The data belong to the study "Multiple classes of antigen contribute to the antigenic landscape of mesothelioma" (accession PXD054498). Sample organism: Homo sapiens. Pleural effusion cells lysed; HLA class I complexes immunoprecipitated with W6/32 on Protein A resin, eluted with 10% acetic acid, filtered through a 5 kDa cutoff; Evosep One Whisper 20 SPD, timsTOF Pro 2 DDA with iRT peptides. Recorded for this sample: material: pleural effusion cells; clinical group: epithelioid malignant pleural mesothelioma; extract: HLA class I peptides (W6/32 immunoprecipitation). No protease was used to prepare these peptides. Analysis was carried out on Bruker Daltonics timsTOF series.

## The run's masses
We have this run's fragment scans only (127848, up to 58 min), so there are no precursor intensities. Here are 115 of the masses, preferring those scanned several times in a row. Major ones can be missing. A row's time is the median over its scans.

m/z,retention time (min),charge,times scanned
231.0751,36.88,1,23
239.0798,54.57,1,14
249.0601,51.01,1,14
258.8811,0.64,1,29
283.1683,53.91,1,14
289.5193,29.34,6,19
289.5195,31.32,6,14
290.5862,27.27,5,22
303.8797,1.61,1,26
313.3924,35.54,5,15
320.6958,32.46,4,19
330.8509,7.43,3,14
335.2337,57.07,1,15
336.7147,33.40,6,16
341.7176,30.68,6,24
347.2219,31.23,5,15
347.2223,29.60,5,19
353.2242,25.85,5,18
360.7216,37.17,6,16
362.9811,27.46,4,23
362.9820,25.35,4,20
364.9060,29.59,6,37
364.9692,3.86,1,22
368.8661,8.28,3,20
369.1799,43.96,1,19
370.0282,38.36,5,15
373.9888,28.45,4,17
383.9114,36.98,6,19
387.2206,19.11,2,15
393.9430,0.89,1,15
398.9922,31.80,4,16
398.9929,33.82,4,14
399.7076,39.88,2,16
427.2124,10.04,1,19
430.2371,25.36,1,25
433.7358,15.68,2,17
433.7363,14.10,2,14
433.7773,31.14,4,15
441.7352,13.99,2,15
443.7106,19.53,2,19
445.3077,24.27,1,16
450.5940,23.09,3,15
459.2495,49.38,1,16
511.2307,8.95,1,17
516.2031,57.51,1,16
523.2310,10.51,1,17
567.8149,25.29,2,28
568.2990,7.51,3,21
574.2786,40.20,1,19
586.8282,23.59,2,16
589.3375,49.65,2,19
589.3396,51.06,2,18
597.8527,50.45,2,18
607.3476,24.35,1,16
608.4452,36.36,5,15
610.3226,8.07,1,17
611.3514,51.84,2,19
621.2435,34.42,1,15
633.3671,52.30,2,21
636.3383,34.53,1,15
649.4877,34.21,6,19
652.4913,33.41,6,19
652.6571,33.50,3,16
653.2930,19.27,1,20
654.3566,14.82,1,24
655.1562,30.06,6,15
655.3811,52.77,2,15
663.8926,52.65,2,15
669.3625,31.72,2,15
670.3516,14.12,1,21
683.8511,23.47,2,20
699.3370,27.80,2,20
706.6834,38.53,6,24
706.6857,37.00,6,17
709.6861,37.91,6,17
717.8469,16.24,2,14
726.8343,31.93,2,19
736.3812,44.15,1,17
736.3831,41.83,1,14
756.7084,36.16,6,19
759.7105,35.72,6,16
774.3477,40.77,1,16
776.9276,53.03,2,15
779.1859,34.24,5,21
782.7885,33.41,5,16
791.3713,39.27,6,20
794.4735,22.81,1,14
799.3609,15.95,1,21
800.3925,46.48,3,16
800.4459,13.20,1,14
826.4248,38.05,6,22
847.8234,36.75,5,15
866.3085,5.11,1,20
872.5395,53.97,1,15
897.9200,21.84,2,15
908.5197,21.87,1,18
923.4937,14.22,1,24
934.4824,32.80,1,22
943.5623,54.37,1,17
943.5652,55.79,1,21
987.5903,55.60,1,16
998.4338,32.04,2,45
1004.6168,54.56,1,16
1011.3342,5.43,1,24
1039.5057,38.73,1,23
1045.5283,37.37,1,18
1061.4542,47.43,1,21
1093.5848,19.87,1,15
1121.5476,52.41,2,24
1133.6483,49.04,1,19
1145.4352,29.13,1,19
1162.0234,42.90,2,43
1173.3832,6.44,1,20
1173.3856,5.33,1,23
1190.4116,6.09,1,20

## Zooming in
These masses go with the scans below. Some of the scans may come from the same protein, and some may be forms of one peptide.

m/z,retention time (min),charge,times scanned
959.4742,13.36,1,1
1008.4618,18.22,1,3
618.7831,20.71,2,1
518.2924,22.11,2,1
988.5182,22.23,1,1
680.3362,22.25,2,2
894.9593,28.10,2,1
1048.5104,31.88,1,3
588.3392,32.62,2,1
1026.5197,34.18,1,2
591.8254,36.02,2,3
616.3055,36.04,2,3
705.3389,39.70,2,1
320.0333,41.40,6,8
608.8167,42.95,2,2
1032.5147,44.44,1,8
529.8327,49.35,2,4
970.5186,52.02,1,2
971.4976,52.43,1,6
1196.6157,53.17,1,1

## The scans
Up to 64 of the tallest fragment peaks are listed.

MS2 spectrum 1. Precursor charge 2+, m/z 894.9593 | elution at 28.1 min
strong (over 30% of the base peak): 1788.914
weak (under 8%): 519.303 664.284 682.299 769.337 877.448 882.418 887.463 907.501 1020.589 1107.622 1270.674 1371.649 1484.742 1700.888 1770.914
What it could be: {"SKDSTYSLSSTLTLSKA": "90%"}
Protein: Immunoglobulin kappa constant (IGKC, P01834) (or a close relative)
Peak annotations:
519.303 y5
907.501 y9
1020.589 y10
1107.622 y11
1270.674 y12
682.299 b6
769.337 b7
882.418 b8
1371.649 b13
1484.742 b14
664.284 b6-H2O
1788.914 precursor

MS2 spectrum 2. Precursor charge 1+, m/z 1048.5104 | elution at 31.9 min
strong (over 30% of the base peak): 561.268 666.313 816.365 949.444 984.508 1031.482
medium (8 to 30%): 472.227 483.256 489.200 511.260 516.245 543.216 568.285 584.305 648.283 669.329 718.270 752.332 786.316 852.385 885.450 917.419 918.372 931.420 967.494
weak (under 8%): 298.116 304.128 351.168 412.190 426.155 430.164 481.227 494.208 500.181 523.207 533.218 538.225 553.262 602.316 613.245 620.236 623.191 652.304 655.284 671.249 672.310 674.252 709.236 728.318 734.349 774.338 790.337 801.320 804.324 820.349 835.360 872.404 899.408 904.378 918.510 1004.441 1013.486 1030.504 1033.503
What it could be: {"VPWQGTM[Oxidation]TL": "99%"}
Protein: Cystatin-C (CST3, P01034)
Peak annotations:
481.227 y4
666.313 y6
852.385 y7
949.444 y8
511.260 b4
568.285 b5
669.329 b6
816.365 b7
917.419 b8
602.316 y6-CH4SO
648.283 y6-H2O
835.360 y7-NH3
885.450 y8-CH4SO
931.420 y8-H2O
652.304 b6-NH3
899.408 b8-H2O
984.508 precursor-CH4SO
1030.504 precursor-H2O
1031.482 precursor-NH3
412.190 internal-PWQ
Probable co-eluting peptide: MVEEPSMNL [z=1] - b4 489.200, y5 561.268, b7 804.324, b8 918.372

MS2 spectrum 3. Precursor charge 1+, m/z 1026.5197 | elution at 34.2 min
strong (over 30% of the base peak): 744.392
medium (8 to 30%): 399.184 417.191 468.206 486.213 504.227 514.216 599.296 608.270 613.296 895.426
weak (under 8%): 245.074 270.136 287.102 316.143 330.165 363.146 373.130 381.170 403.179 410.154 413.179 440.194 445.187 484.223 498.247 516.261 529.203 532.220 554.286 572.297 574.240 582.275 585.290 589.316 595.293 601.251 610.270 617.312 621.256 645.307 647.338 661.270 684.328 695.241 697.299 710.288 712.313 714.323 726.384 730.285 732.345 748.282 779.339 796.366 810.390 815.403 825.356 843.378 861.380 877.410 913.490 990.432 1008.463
What it could be: {"NPAPPMSTVI": "99%"}
Protein: Interferon-induced transmembrane protein 2 (IFITM2, Q01629)
Peak annotations:
647.338 y6
744.392 y7
815.403 y8
608.270 b6
796.366 b8
895.426 b9
726.384 y7-H2O
779.339 b8-NH3
877.410 b9-H2O
413.179 internal-PPMS
613.296 internal-PPMSTV

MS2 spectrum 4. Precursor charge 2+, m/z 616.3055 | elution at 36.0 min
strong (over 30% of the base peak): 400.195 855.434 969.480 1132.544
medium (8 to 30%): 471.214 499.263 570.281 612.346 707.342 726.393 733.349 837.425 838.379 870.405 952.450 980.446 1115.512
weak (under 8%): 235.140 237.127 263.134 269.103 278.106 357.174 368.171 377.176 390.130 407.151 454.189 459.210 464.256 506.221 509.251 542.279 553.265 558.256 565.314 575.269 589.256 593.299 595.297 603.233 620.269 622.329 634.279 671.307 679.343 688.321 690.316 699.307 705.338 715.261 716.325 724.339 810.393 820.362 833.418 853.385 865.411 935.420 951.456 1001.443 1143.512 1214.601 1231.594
What it could be: {"VYNENLVHMI": "99%"}
Protein: Pre-mRNA-splicing factor SPF27 (BCAS2, O75934)
Peak annotations:
400.195 y3
499.263 y4
612.346 y5
726.393 y6
855.434 y7
1132.544 y9
263.134 b2
377.176 b3
506.221 b4
620.269 b5
733.349 b6
969.480 b8
837.425 y7-H2O
838.379 y7-NH3
1115.512 y9-NH3
558.256 y9-NH3++
603.233 b5-NH3
716.325 b6-NH3
951.456 b8-H2O
952.450 b8-NH3
235.140 a2
1231.594 precursor
269.103 internal-HM
357.174 internal-ENL
368.171 internal-VHM
407.151 internal-YNE
464.256 internal-NLVH
471.214 internal-NENL

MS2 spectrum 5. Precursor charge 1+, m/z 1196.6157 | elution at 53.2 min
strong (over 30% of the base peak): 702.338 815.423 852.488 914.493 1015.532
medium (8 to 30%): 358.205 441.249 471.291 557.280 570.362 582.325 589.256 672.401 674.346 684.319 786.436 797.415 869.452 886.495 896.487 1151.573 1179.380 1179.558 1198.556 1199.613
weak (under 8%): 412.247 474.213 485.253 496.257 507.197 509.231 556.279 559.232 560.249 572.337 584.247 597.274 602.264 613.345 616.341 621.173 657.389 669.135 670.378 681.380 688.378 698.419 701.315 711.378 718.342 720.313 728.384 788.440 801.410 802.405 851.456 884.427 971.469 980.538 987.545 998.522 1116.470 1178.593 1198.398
What it could be: {"SEQPFLLVTY": "99%"}
Protein: Dehydrogenase/reductase SDR family member 7 (DHRS7, Q9Y394)
Peak annotations:
852.488 y7
980.538 y8
589.256 b5
702.338 b6
815.423 b7
914.493 b8
1015.532 b9
684.319 b6-H2O
797.415 b7-H2O
896.487 b8-H2O
998.522 b9-NH3
674.346 a6
886.495 a8
987.545 a9
1178.593 precursor-H2O
358.205 internal-PFL
471.291 internal-PFLL
570.362 internal-PFLLV

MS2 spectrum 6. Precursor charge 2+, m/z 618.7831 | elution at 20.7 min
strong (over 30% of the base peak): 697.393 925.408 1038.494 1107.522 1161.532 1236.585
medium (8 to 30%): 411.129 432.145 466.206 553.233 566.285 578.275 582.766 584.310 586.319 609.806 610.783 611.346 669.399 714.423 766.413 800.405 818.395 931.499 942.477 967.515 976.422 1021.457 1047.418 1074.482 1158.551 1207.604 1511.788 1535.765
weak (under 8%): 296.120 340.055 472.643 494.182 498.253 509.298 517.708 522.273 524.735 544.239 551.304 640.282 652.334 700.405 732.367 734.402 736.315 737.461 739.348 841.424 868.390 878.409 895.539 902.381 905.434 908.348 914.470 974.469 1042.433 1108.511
What it could be: none found

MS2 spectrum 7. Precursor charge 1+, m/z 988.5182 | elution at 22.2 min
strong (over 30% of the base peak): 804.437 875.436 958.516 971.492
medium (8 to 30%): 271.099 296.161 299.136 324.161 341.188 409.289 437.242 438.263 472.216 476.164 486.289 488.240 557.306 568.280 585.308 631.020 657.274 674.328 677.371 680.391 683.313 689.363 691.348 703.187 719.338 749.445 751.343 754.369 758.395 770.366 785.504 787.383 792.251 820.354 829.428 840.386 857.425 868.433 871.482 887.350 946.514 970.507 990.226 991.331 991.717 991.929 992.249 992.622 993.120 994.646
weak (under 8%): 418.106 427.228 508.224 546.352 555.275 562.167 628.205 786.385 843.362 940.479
What it could be: {"SPRLMSNAL": "99%"}
Protein: Mitochondrial carrier homolog 1 (MTCH1, Q9NZJ7)
Peak annotations:
804.437 y7
341.188 b3
585.308 b5
786.385 b7
857.425 b8
787.383 y7-NH3
437.242 b4-NH3
568.280 b5-NH3
840.386 b8-NH3
758.395 a7
829.428 a8
970.507 precursor-H2O
971.492 precursor-NH3

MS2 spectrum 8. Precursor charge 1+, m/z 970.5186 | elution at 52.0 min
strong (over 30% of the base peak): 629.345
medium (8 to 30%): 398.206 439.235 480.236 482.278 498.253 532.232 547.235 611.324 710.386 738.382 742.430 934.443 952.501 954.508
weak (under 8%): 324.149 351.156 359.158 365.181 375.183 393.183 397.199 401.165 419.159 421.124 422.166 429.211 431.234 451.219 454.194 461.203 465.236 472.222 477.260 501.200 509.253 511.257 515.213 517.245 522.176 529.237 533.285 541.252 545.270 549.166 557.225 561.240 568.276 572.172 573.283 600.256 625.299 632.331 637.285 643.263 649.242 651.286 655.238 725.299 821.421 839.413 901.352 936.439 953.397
What it could be: {"MPIPEGLTL": "98%"}
Protein: Quinone oxidoreductase PIG3 (TP53I3, Q53FA7)
Peak annotations:
629.345 y6
742.430 y7
439.235 b4
568.276 b5
625.299 b6
738.382 b7
821.421 b8-H2O
710.386 a7
397.199 internal-IPEG
498.253 internal-PEGLT

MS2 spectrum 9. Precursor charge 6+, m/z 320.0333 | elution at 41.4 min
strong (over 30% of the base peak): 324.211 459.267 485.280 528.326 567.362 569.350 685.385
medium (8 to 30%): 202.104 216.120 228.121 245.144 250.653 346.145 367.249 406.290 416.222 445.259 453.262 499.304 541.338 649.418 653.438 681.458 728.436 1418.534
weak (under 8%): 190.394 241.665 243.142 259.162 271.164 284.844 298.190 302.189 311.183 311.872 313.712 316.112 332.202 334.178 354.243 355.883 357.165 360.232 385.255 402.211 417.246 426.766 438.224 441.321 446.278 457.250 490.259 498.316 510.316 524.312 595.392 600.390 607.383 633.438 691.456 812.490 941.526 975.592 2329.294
What it could be: no reliable match

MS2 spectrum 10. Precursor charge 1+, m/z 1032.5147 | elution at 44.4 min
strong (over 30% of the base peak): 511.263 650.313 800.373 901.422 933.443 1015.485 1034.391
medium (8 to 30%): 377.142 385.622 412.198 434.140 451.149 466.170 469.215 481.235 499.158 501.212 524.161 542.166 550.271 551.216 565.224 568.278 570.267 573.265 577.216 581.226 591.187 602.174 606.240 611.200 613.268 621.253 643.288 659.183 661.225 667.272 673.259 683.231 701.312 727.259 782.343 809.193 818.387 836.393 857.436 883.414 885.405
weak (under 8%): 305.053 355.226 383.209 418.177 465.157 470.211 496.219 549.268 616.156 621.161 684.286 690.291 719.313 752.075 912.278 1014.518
Compared with scan 2, the neutral mass is about 16.00 Da lighter. Shared peaks include that scan's b4 and b5. Moved by the same mass: scan 2's b7 to 800.373, b8 to 901.422, y6 to 650.313, y7 to 836.393, y8 to 933.443.
What it could be: {"VPWQGTMTL": "99%"}
Protein: Cystatin-C (CST3, P01034)
Peak annotations:
650.313 y6
836.393 y7
933.443 y8
383.209 b3
511.263 b4
568.278 b5
800.373 b7
901.422 b8
818.387 y7-H2O
550.271 b5-H2O
883.414 b8-H2O
1015.485 precursor-NH3
412.198 internal-PWQ
418.177 internal-QGTM
469.215 internal-PWQG
570.267 internal-PWQGT
701.312 internal-PWQGTM

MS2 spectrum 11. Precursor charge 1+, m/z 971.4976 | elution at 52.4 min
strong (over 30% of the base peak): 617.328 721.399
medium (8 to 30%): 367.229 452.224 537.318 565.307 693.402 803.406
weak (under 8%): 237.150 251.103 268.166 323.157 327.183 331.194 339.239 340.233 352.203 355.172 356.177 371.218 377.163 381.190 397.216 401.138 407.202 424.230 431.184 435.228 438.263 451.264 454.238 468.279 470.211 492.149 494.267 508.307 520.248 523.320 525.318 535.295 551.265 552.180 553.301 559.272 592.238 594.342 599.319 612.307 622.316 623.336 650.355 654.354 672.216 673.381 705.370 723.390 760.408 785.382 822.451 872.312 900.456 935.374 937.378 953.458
What it could be: {"APWPIGVTM": "99%"}
Protein: Pre-mRNA-splicing factor 18 (PRPF18, Q99633)
Peak annotations:
251.103 y2
617.328 y6
803.406 y7
900.456 y8
355.172 b3
452.224 b4
565.307 b5
721.399 b7
822.451 b8
599.319 y6-H2O
785.382 y7-H2O
327.183 a3
424.230 a4
537.318 a5
693.402 a7
268.166 internal-PIG
367.229 internal-PIGV
381.190 internal-PWP
397.216 internal-WPI
454.238 internal-WPIG
468.279 internal-PIGVT
494.267 internal-PWPI
650.355 internal-PWPIGV

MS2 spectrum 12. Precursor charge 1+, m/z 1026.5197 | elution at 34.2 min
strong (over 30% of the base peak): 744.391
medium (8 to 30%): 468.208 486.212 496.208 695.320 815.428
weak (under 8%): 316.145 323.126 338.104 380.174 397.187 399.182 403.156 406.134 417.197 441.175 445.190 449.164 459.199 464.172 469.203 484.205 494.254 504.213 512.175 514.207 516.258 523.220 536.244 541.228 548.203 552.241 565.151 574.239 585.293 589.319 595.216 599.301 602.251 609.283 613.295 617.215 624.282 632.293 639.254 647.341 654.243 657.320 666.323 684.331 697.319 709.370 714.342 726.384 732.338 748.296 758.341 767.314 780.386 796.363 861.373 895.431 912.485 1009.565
The same precursor as scan 3 and at about the same time. Shared peaks include that scan's b8, b9, y6 and y7.
What it could be: {"NPAPPMSTVI": "99%"}
Protein: Interferon-induced transmembrane protein 2 (IFITM2, Q01629)
Peak annotations:
647.341 y6
744.391 y7
815.428 y8
912.485 y9
695.320 b7
796.363 b8
895.431 b9
726.384 y7-H2O
397.187 internal-APPM
613.295 internal-PPMSTV

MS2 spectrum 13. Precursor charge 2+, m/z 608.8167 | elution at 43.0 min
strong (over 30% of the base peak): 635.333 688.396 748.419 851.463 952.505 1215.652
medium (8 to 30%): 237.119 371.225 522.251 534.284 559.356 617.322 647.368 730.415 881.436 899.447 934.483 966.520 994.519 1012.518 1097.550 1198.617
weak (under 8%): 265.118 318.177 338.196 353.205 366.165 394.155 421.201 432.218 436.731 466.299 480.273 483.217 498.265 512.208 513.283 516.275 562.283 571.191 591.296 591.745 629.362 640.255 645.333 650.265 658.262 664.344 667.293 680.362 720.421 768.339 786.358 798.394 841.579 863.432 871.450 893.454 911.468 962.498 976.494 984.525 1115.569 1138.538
What it could be: {"TYTYEKLLW": "99%"}
Protein: Catenin beta-1 (CTNNB1, P35222)
Peak annotations:
318.177 y2
559.356 y4
688.396 y5
851.463 y6
952.505 y7
1115.569 y8
265.118 b2
366.165 b3
658.262 b5
786.358 b6
899.447 b7
1012.518 b8
934.483 y7-H2O
1097.550 y8-H2O
640.255 b5-H2O
768.339 b6-H2O
881.436 b7-H2O
994.519 b8-H2O
498.265 b8-NH3++
237.119 a2
871.450 a7
984.525 a8
371.225 internal-EKL
394.155 internal-TYE
421.201 internal-YEK
522.251 internal-TYEK
534.284 internal-YEKL

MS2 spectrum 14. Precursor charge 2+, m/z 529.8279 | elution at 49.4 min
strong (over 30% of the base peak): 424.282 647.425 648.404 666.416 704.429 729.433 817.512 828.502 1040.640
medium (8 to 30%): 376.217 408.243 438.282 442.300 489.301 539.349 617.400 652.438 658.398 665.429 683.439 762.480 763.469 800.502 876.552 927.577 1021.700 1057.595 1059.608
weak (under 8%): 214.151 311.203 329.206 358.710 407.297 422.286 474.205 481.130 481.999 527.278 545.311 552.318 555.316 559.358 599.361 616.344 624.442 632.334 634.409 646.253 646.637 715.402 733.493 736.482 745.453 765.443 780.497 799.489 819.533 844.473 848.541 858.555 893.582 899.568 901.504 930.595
What it could be: {"QIISKLPLF": "99%"}
Protein: DDB1- and CUL4-associated factor 1 (DCAF1, Q9Y4B6)
Peak annotations:
376.217 y3
489.301 y4
617.400 y5
704.429 y6
817.512 y7
930.595 y8
683.439 b6
780.497 b7
893.582 b8
799.489 y7-H2O
800.502 y7-NH3
665.429 b6-H2O
666.416 b6-NH3
762.480 b7-H2O
763.469 b7-NH3
876.552 b8-NH3
438.282 b8-H2O++
214.151 a2
442.300 internal-IISK
Probable co-eluting peptide: FRQIIAVVL [z=2] - b4 545.311, b5 658.398, b6 729.433, b7 828.502, b8 927.577

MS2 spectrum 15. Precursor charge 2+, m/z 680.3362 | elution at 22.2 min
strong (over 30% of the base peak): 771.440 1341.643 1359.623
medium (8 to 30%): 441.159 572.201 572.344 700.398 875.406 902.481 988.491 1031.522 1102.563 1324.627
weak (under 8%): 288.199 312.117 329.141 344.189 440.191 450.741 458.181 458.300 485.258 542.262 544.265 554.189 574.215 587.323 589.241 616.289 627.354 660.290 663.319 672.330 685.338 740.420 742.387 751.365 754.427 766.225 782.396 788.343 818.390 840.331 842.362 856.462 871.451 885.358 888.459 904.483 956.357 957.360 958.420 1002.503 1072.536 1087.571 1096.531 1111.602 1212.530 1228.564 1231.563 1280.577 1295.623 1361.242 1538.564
What it could be: {"QEAEMAQNAVRL": "99%"}
Protein: Catenin beta-1 (CTNNB1, P35222)
Peak annotations:
288.199 y2
458.300 y4
572.344 y5
700.398 y6
771.440 y7
902.481 y8
1031.522 y9
1102.563 y10
1231.563 y11
616.289 y11++
329.141 b3
458.181 b4
589.241 b5
1228.564 b11
754.427 y7-NH3
312.117 b3-NH3
441.159 b4-NH3
572.201 b5-NH3
885.358 b8-NH3
956.357 b9-NH3

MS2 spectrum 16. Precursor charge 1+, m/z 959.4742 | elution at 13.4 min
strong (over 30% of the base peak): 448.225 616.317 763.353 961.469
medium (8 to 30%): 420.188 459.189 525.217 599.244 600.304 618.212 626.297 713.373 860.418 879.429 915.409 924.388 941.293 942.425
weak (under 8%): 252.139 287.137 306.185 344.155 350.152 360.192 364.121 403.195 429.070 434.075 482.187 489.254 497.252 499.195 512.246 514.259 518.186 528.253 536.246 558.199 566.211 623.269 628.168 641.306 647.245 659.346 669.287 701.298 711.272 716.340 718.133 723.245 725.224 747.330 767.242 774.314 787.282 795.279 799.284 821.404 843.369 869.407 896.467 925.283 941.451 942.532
What it could be: {"VPHNPAPPM": "99%"}
Protein: Interferon-induced transmembrane protein 2 (IFITM2, Q01629)
Peak annotations:
344.155 y3
512.246 y5
626.297 y6
763.353 y7
860.418 y8
448.225 b4
616.317 b6
713.373 b7
843.369 y8-NH3
528.253 b5-NH3
306.185 a3
941.451 precursor-H2O
942.425 precursor-NH3

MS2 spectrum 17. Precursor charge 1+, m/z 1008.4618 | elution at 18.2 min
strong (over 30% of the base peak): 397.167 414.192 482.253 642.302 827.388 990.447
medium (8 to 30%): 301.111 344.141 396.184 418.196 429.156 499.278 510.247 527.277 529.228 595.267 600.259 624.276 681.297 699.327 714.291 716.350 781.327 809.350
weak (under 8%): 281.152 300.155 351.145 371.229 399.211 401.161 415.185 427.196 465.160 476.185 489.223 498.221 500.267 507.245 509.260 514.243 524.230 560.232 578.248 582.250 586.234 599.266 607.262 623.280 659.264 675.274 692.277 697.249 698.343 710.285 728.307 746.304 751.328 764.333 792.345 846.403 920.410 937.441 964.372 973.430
What it could be: {"QVADIDGQY": "99%"}
Protein: Catenin beta-1 (CTNNB1, P35222)
Peak annotations:
595.267 y5
710.285 y6
781.327 y7
414.192 b4
527.277 b5
642.302 b6
699.327 b7
827.388 b8
465.160 y4-NH3
578.248 y5-NH3
692.277 y6-H2O
396.184 b4-H2O
397.167 b4-NH3
509.260 b5-H2O
510.247 b5-NH3
499.278 a5
990.447 precursor-H2O
300.155 internal-ADI
301.111 internal-DGQ
344.141 internal-DID
401.161 internal-DIDG

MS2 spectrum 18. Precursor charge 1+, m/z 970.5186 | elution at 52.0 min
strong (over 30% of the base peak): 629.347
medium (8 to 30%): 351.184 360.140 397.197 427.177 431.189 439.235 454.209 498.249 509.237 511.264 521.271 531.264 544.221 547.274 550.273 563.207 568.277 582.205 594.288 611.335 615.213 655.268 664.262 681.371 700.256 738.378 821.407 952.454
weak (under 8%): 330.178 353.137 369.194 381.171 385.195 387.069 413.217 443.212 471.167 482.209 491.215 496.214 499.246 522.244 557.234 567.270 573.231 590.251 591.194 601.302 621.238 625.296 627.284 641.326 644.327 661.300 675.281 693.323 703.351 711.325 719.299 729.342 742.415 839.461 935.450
The same precursor as scan 8 and at about the same time. Recurring here: scan 8's b4, b5, b6, b7 and y6.
What it could be: {"MPIPEGLTL": "98%"}
Protein: Quinone oxidoreductase PIG3 (TP53I3, Q53FA7)
Peak annotations:
629.347 y6
439.235 b4
568.277 b5
625.296 b6
738.378 b7
611.335 y6-H2O
550.273 b5-H2O
821.407 b8-H2O
498.249 internal-PEGLT
499.246 internal-PEGLT isotope

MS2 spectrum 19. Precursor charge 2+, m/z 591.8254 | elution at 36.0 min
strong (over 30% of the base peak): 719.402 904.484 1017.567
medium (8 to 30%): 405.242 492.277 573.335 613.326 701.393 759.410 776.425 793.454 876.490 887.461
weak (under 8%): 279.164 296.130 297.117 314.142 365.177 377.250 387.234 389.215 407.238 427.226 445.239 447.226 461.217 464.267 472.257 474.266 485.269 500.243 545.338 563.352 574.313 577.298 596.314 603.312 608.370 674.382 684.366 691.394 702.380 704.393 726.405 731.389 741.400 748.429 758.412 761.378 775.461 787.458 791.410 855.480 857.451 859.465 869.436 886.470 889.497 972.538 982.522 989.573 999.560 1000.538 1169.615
What it could be: {"KYLSVQGQLF": "99%"}
Protein: Mitochondrial carrier homolog 1 (MTCH1, Q9NZJ7)
Peak annotations:
279.164 y2
407.238 y3
464.267 y4
691.394 y6
405.242 b3
492.277 b4
719.402 b6
776.425 b7
904.484 b8
1017.567 b9
389.215 y3-H2O
447.226 y4-NH3
761.378 y7-NH3
387.234 b3-H2O
474.266 b4-H2O
573.335 b5-H2O
574.313 b5-NH3
701.393 b6-H2O
702.380 b6-NH3
758.412 b7-H2O
759.410 b7-NH3
886.470 b8-H2O
887.461 b8-NH3
999.560 b9-H2O
1000.538 b9-NH3
377.250 a3
748.429 a7
876.490 a8
989.573 a9
314.142 internal-QGQ
427.226 internal-QGQL

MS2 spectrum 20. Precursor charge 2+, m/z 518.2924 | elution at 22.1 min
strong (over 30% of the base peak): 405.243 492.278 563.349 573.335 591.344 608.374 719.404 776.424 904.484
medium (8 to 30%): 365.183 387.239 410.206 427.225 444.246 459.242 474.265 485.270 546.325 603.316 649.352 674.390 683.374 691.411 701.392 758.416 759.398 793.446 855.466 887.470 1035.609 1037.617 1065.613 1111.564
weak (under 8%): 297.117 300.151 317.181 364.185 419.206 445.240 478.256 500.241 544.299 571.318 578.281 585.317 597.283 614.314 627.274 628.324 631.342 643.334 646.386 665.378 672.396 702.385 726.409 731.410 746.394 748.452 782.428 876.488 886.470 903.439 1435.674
Compared with scan 19, this peptide measures about 147.07 Da lighter. The peaks in common include that scan's b3, b4, b6, b7 and b8.
What it could be: {"KYLSVQGQL": "99%"}
Protein: Mitochondrial carrier homolog 1 (MTCH1, Q9NZJ7)
Peak annotations:
317.181 y3
445.240 y4
544.299 y5
631.342 y6
405.243 b3
492.278 b4
591.344 b5
719.404 b6
776.424 b7
904.484 b8
300.151 y3-NH3
427.225 y4-H2O
614.314 y6-NH3
726.409 y7-H2O
387.239 b3-H2O
474.265 b4-H2O
573.335 b5-H2O
701.392 b6-H2O
702.385 b6-NH3
758.416 b7-H2O
759.398 b7-NH3
886.470 b8-H2O
887.470 b8-NH3
563.349 a5
691.411 a6
876.488 a8
364.185 internal-YLS

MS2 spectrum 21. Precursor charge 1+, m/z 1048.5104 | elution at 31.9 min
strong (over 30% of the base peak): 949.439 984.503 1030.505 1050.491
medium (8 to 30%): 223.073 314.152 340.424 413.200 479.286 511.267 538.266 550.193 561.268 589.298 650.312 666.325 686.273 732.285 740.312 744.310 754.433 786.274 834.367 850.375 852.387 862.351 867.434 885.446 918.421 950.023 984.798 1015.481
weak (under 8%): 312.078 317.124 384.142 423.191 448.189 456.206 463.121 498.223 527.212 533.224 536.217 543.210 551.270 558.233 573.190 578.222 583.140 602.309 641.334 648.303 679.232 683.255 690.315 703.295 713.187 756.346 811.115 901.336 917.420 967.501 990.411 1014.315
The same precursor as scan 2 and at about the same time. Recurring here: that scan's b4, b8, y6, y7 and y8.
What it could be: {"VPWQGTM[Oxidation]TL": "99%"}
Protein: Cystatin-C (CST3, P01034)
Peak annotations:
538.266 y5
666.325 y6
852.387 y7
949.439 y8
511.267 b4
917.420 b8
602.309 y6-CH4SO
648.303 y6-H2O
834.367 y7-H2O
885.446 y8-CH4SO
551.270 b5-NH3
984.503 precursor-CH4SO
1030.505 precursor-H2O

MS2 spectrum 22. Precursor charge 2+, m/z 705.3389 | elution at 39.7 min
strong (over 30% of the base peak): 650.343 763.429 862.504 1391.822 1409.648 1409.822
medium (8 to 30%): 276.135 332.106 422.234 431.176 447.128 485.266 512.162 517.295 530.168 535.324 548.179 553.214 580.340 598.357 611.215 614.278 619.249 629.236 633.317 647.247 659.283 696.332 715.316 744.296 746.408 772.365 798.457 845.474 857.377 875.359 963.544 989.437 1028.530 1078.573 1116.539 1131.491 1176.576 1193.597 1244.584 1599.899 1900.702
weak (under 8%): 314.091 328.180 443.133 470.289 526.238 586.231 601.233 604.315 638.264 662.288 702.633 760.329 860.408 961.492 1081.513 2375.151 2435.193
What it could be: {"SEDDTVLDLKQF": "99%"}
Protein: Ubiquitin-like domain-containing CTD phosphatase 1 (UBLCP1, Q8WVY7)
Peak annotations:
422.234 y3
535.324 y4
650.343 y5
763.429 y6
862.504 y7
963.544 y8
1078.573 y9
1193.597 y10
332.106 b3
447.128 b4
548.179 b5
647.247 b6
760.329 b7
875.359 b8
1116.539 b10
1244.584 b11
276.135 y2-H2O
633.317 y5-NH3
746.408 y6-NH3
845.474 y7-NH3
1176.576 y10-NH3
314.091 b3-H2O
530.168 b5-H2O
629.236 b6-H2O
614.278 b11-NH3++
619.249 a6
696.332 precursor-H2O++
328.180 internal-VLD
431.176 internal-DDTV
470.289 internal-LDLK
485.266 internal-DLKQ

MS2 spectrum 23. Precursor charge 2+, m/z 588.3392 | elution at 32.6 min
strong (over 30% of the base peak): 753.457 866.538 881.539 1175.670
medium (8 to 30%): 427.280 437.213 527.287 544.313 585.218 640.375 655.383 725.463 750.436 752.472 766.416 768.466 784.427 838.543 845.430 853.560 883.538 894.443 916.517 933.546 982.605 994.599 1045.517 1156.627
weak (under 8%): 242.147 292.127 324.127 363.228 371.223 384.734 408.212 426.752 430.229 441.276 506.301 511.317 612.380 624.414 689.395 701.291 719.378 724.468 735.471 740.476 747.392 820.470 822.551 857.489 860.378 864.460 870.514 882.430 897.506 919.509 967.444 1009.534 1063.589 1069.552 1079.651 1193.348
What it could be: {"IEQRLILQY": "99%"}
Protein: DDB1- and CUL4-associated factor 1 (DCAF1, Q9Y4B6)
Peak annotations:
933.546 y7
527.287 b4
640.375 b5
753.457 b6
866.538 b7
994.599 b8
292.127 y2-H2O
916.517 y7-NH3
612.380 a5
725.463 a6
838.543 a7
1175.670 precursor

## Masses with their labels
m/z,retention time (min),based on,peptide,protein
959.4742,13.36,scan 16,VPHNPAPPM,IFITM2
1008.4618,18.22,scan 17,QVADIDGQY,CTNNB1
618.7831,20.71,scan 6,unknown,-
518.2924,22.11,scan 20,KYLSVQGQL,MTCH1
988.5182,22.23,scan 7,SPRLMSNAL,MTCH1
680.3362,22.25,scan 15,QEAEMAQNAVRL,CTNNB1
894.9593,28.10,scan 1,SKDSTYSLSSTLTLSKA,IGKC (or a close relative)
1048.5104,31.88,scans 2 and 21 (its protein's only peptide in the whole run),VPWQGTM[Oxidation]TL,CST3 (rests on one peptide)
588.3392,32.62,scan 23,IEQRLILQY,DCAF1
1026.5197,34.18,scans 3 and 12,NPAPPMSTVI,IFITM2
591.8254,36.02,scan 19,KYLSVQGQLF,MTCH1
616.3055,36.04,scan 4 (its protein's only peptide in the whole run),VYNENLVHMI,BCAS2 (rests on one peptide)
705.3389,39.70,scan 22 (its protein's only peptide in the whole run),SEDDTVLDLKQF,UBLCP1 (rests on one peptide)
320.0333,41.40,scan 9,unknown,-
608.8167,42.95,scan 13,TYTYEKLLW,CTNNB1
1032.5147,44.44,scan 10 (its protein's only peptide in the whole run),VPWQGTMTL,CST3 (rests on one peptide)
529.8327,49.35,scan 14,QIISKLPLF,DCAF1
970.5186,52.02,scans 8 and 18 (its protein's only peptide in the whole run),MPIPEGLTL,TP53I3 (rests on one peptide)
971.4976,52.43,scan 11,APWPIGVTM,PRPF18
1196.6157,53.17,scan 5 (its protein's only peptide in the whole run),SEQPFLLVTY,DHRS7 (rests on one peptide)

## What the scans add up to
- Scans 3, 12 and 16: 2 peptides of Interferon-induced transmembrane protein 2 (IFITM2, Q01629). These scans cover residues 33-45 of its 132 residues.
- Scans 7, 19 and 20: 3 peptides of Mitochondrial carrier homolog 1 (MTCH1, Q9NZJ7). These scans cover residues 153-161 and 361-370 of its 389 residues.
- Scans 13, 15 and 17: 3 peptides of Catenin beta-1 (CTNNB1, P35222). These scans cover residues 78-86, 330-338 and 476-487 of its 781 residues.
- Scans 14 and 23: 2 peptides of DDB1- and CUL4-associated factor 1 (DCAF1, Q9Y4B6). These scans cover residues 325-333 and 773-781 of its 1507 residues.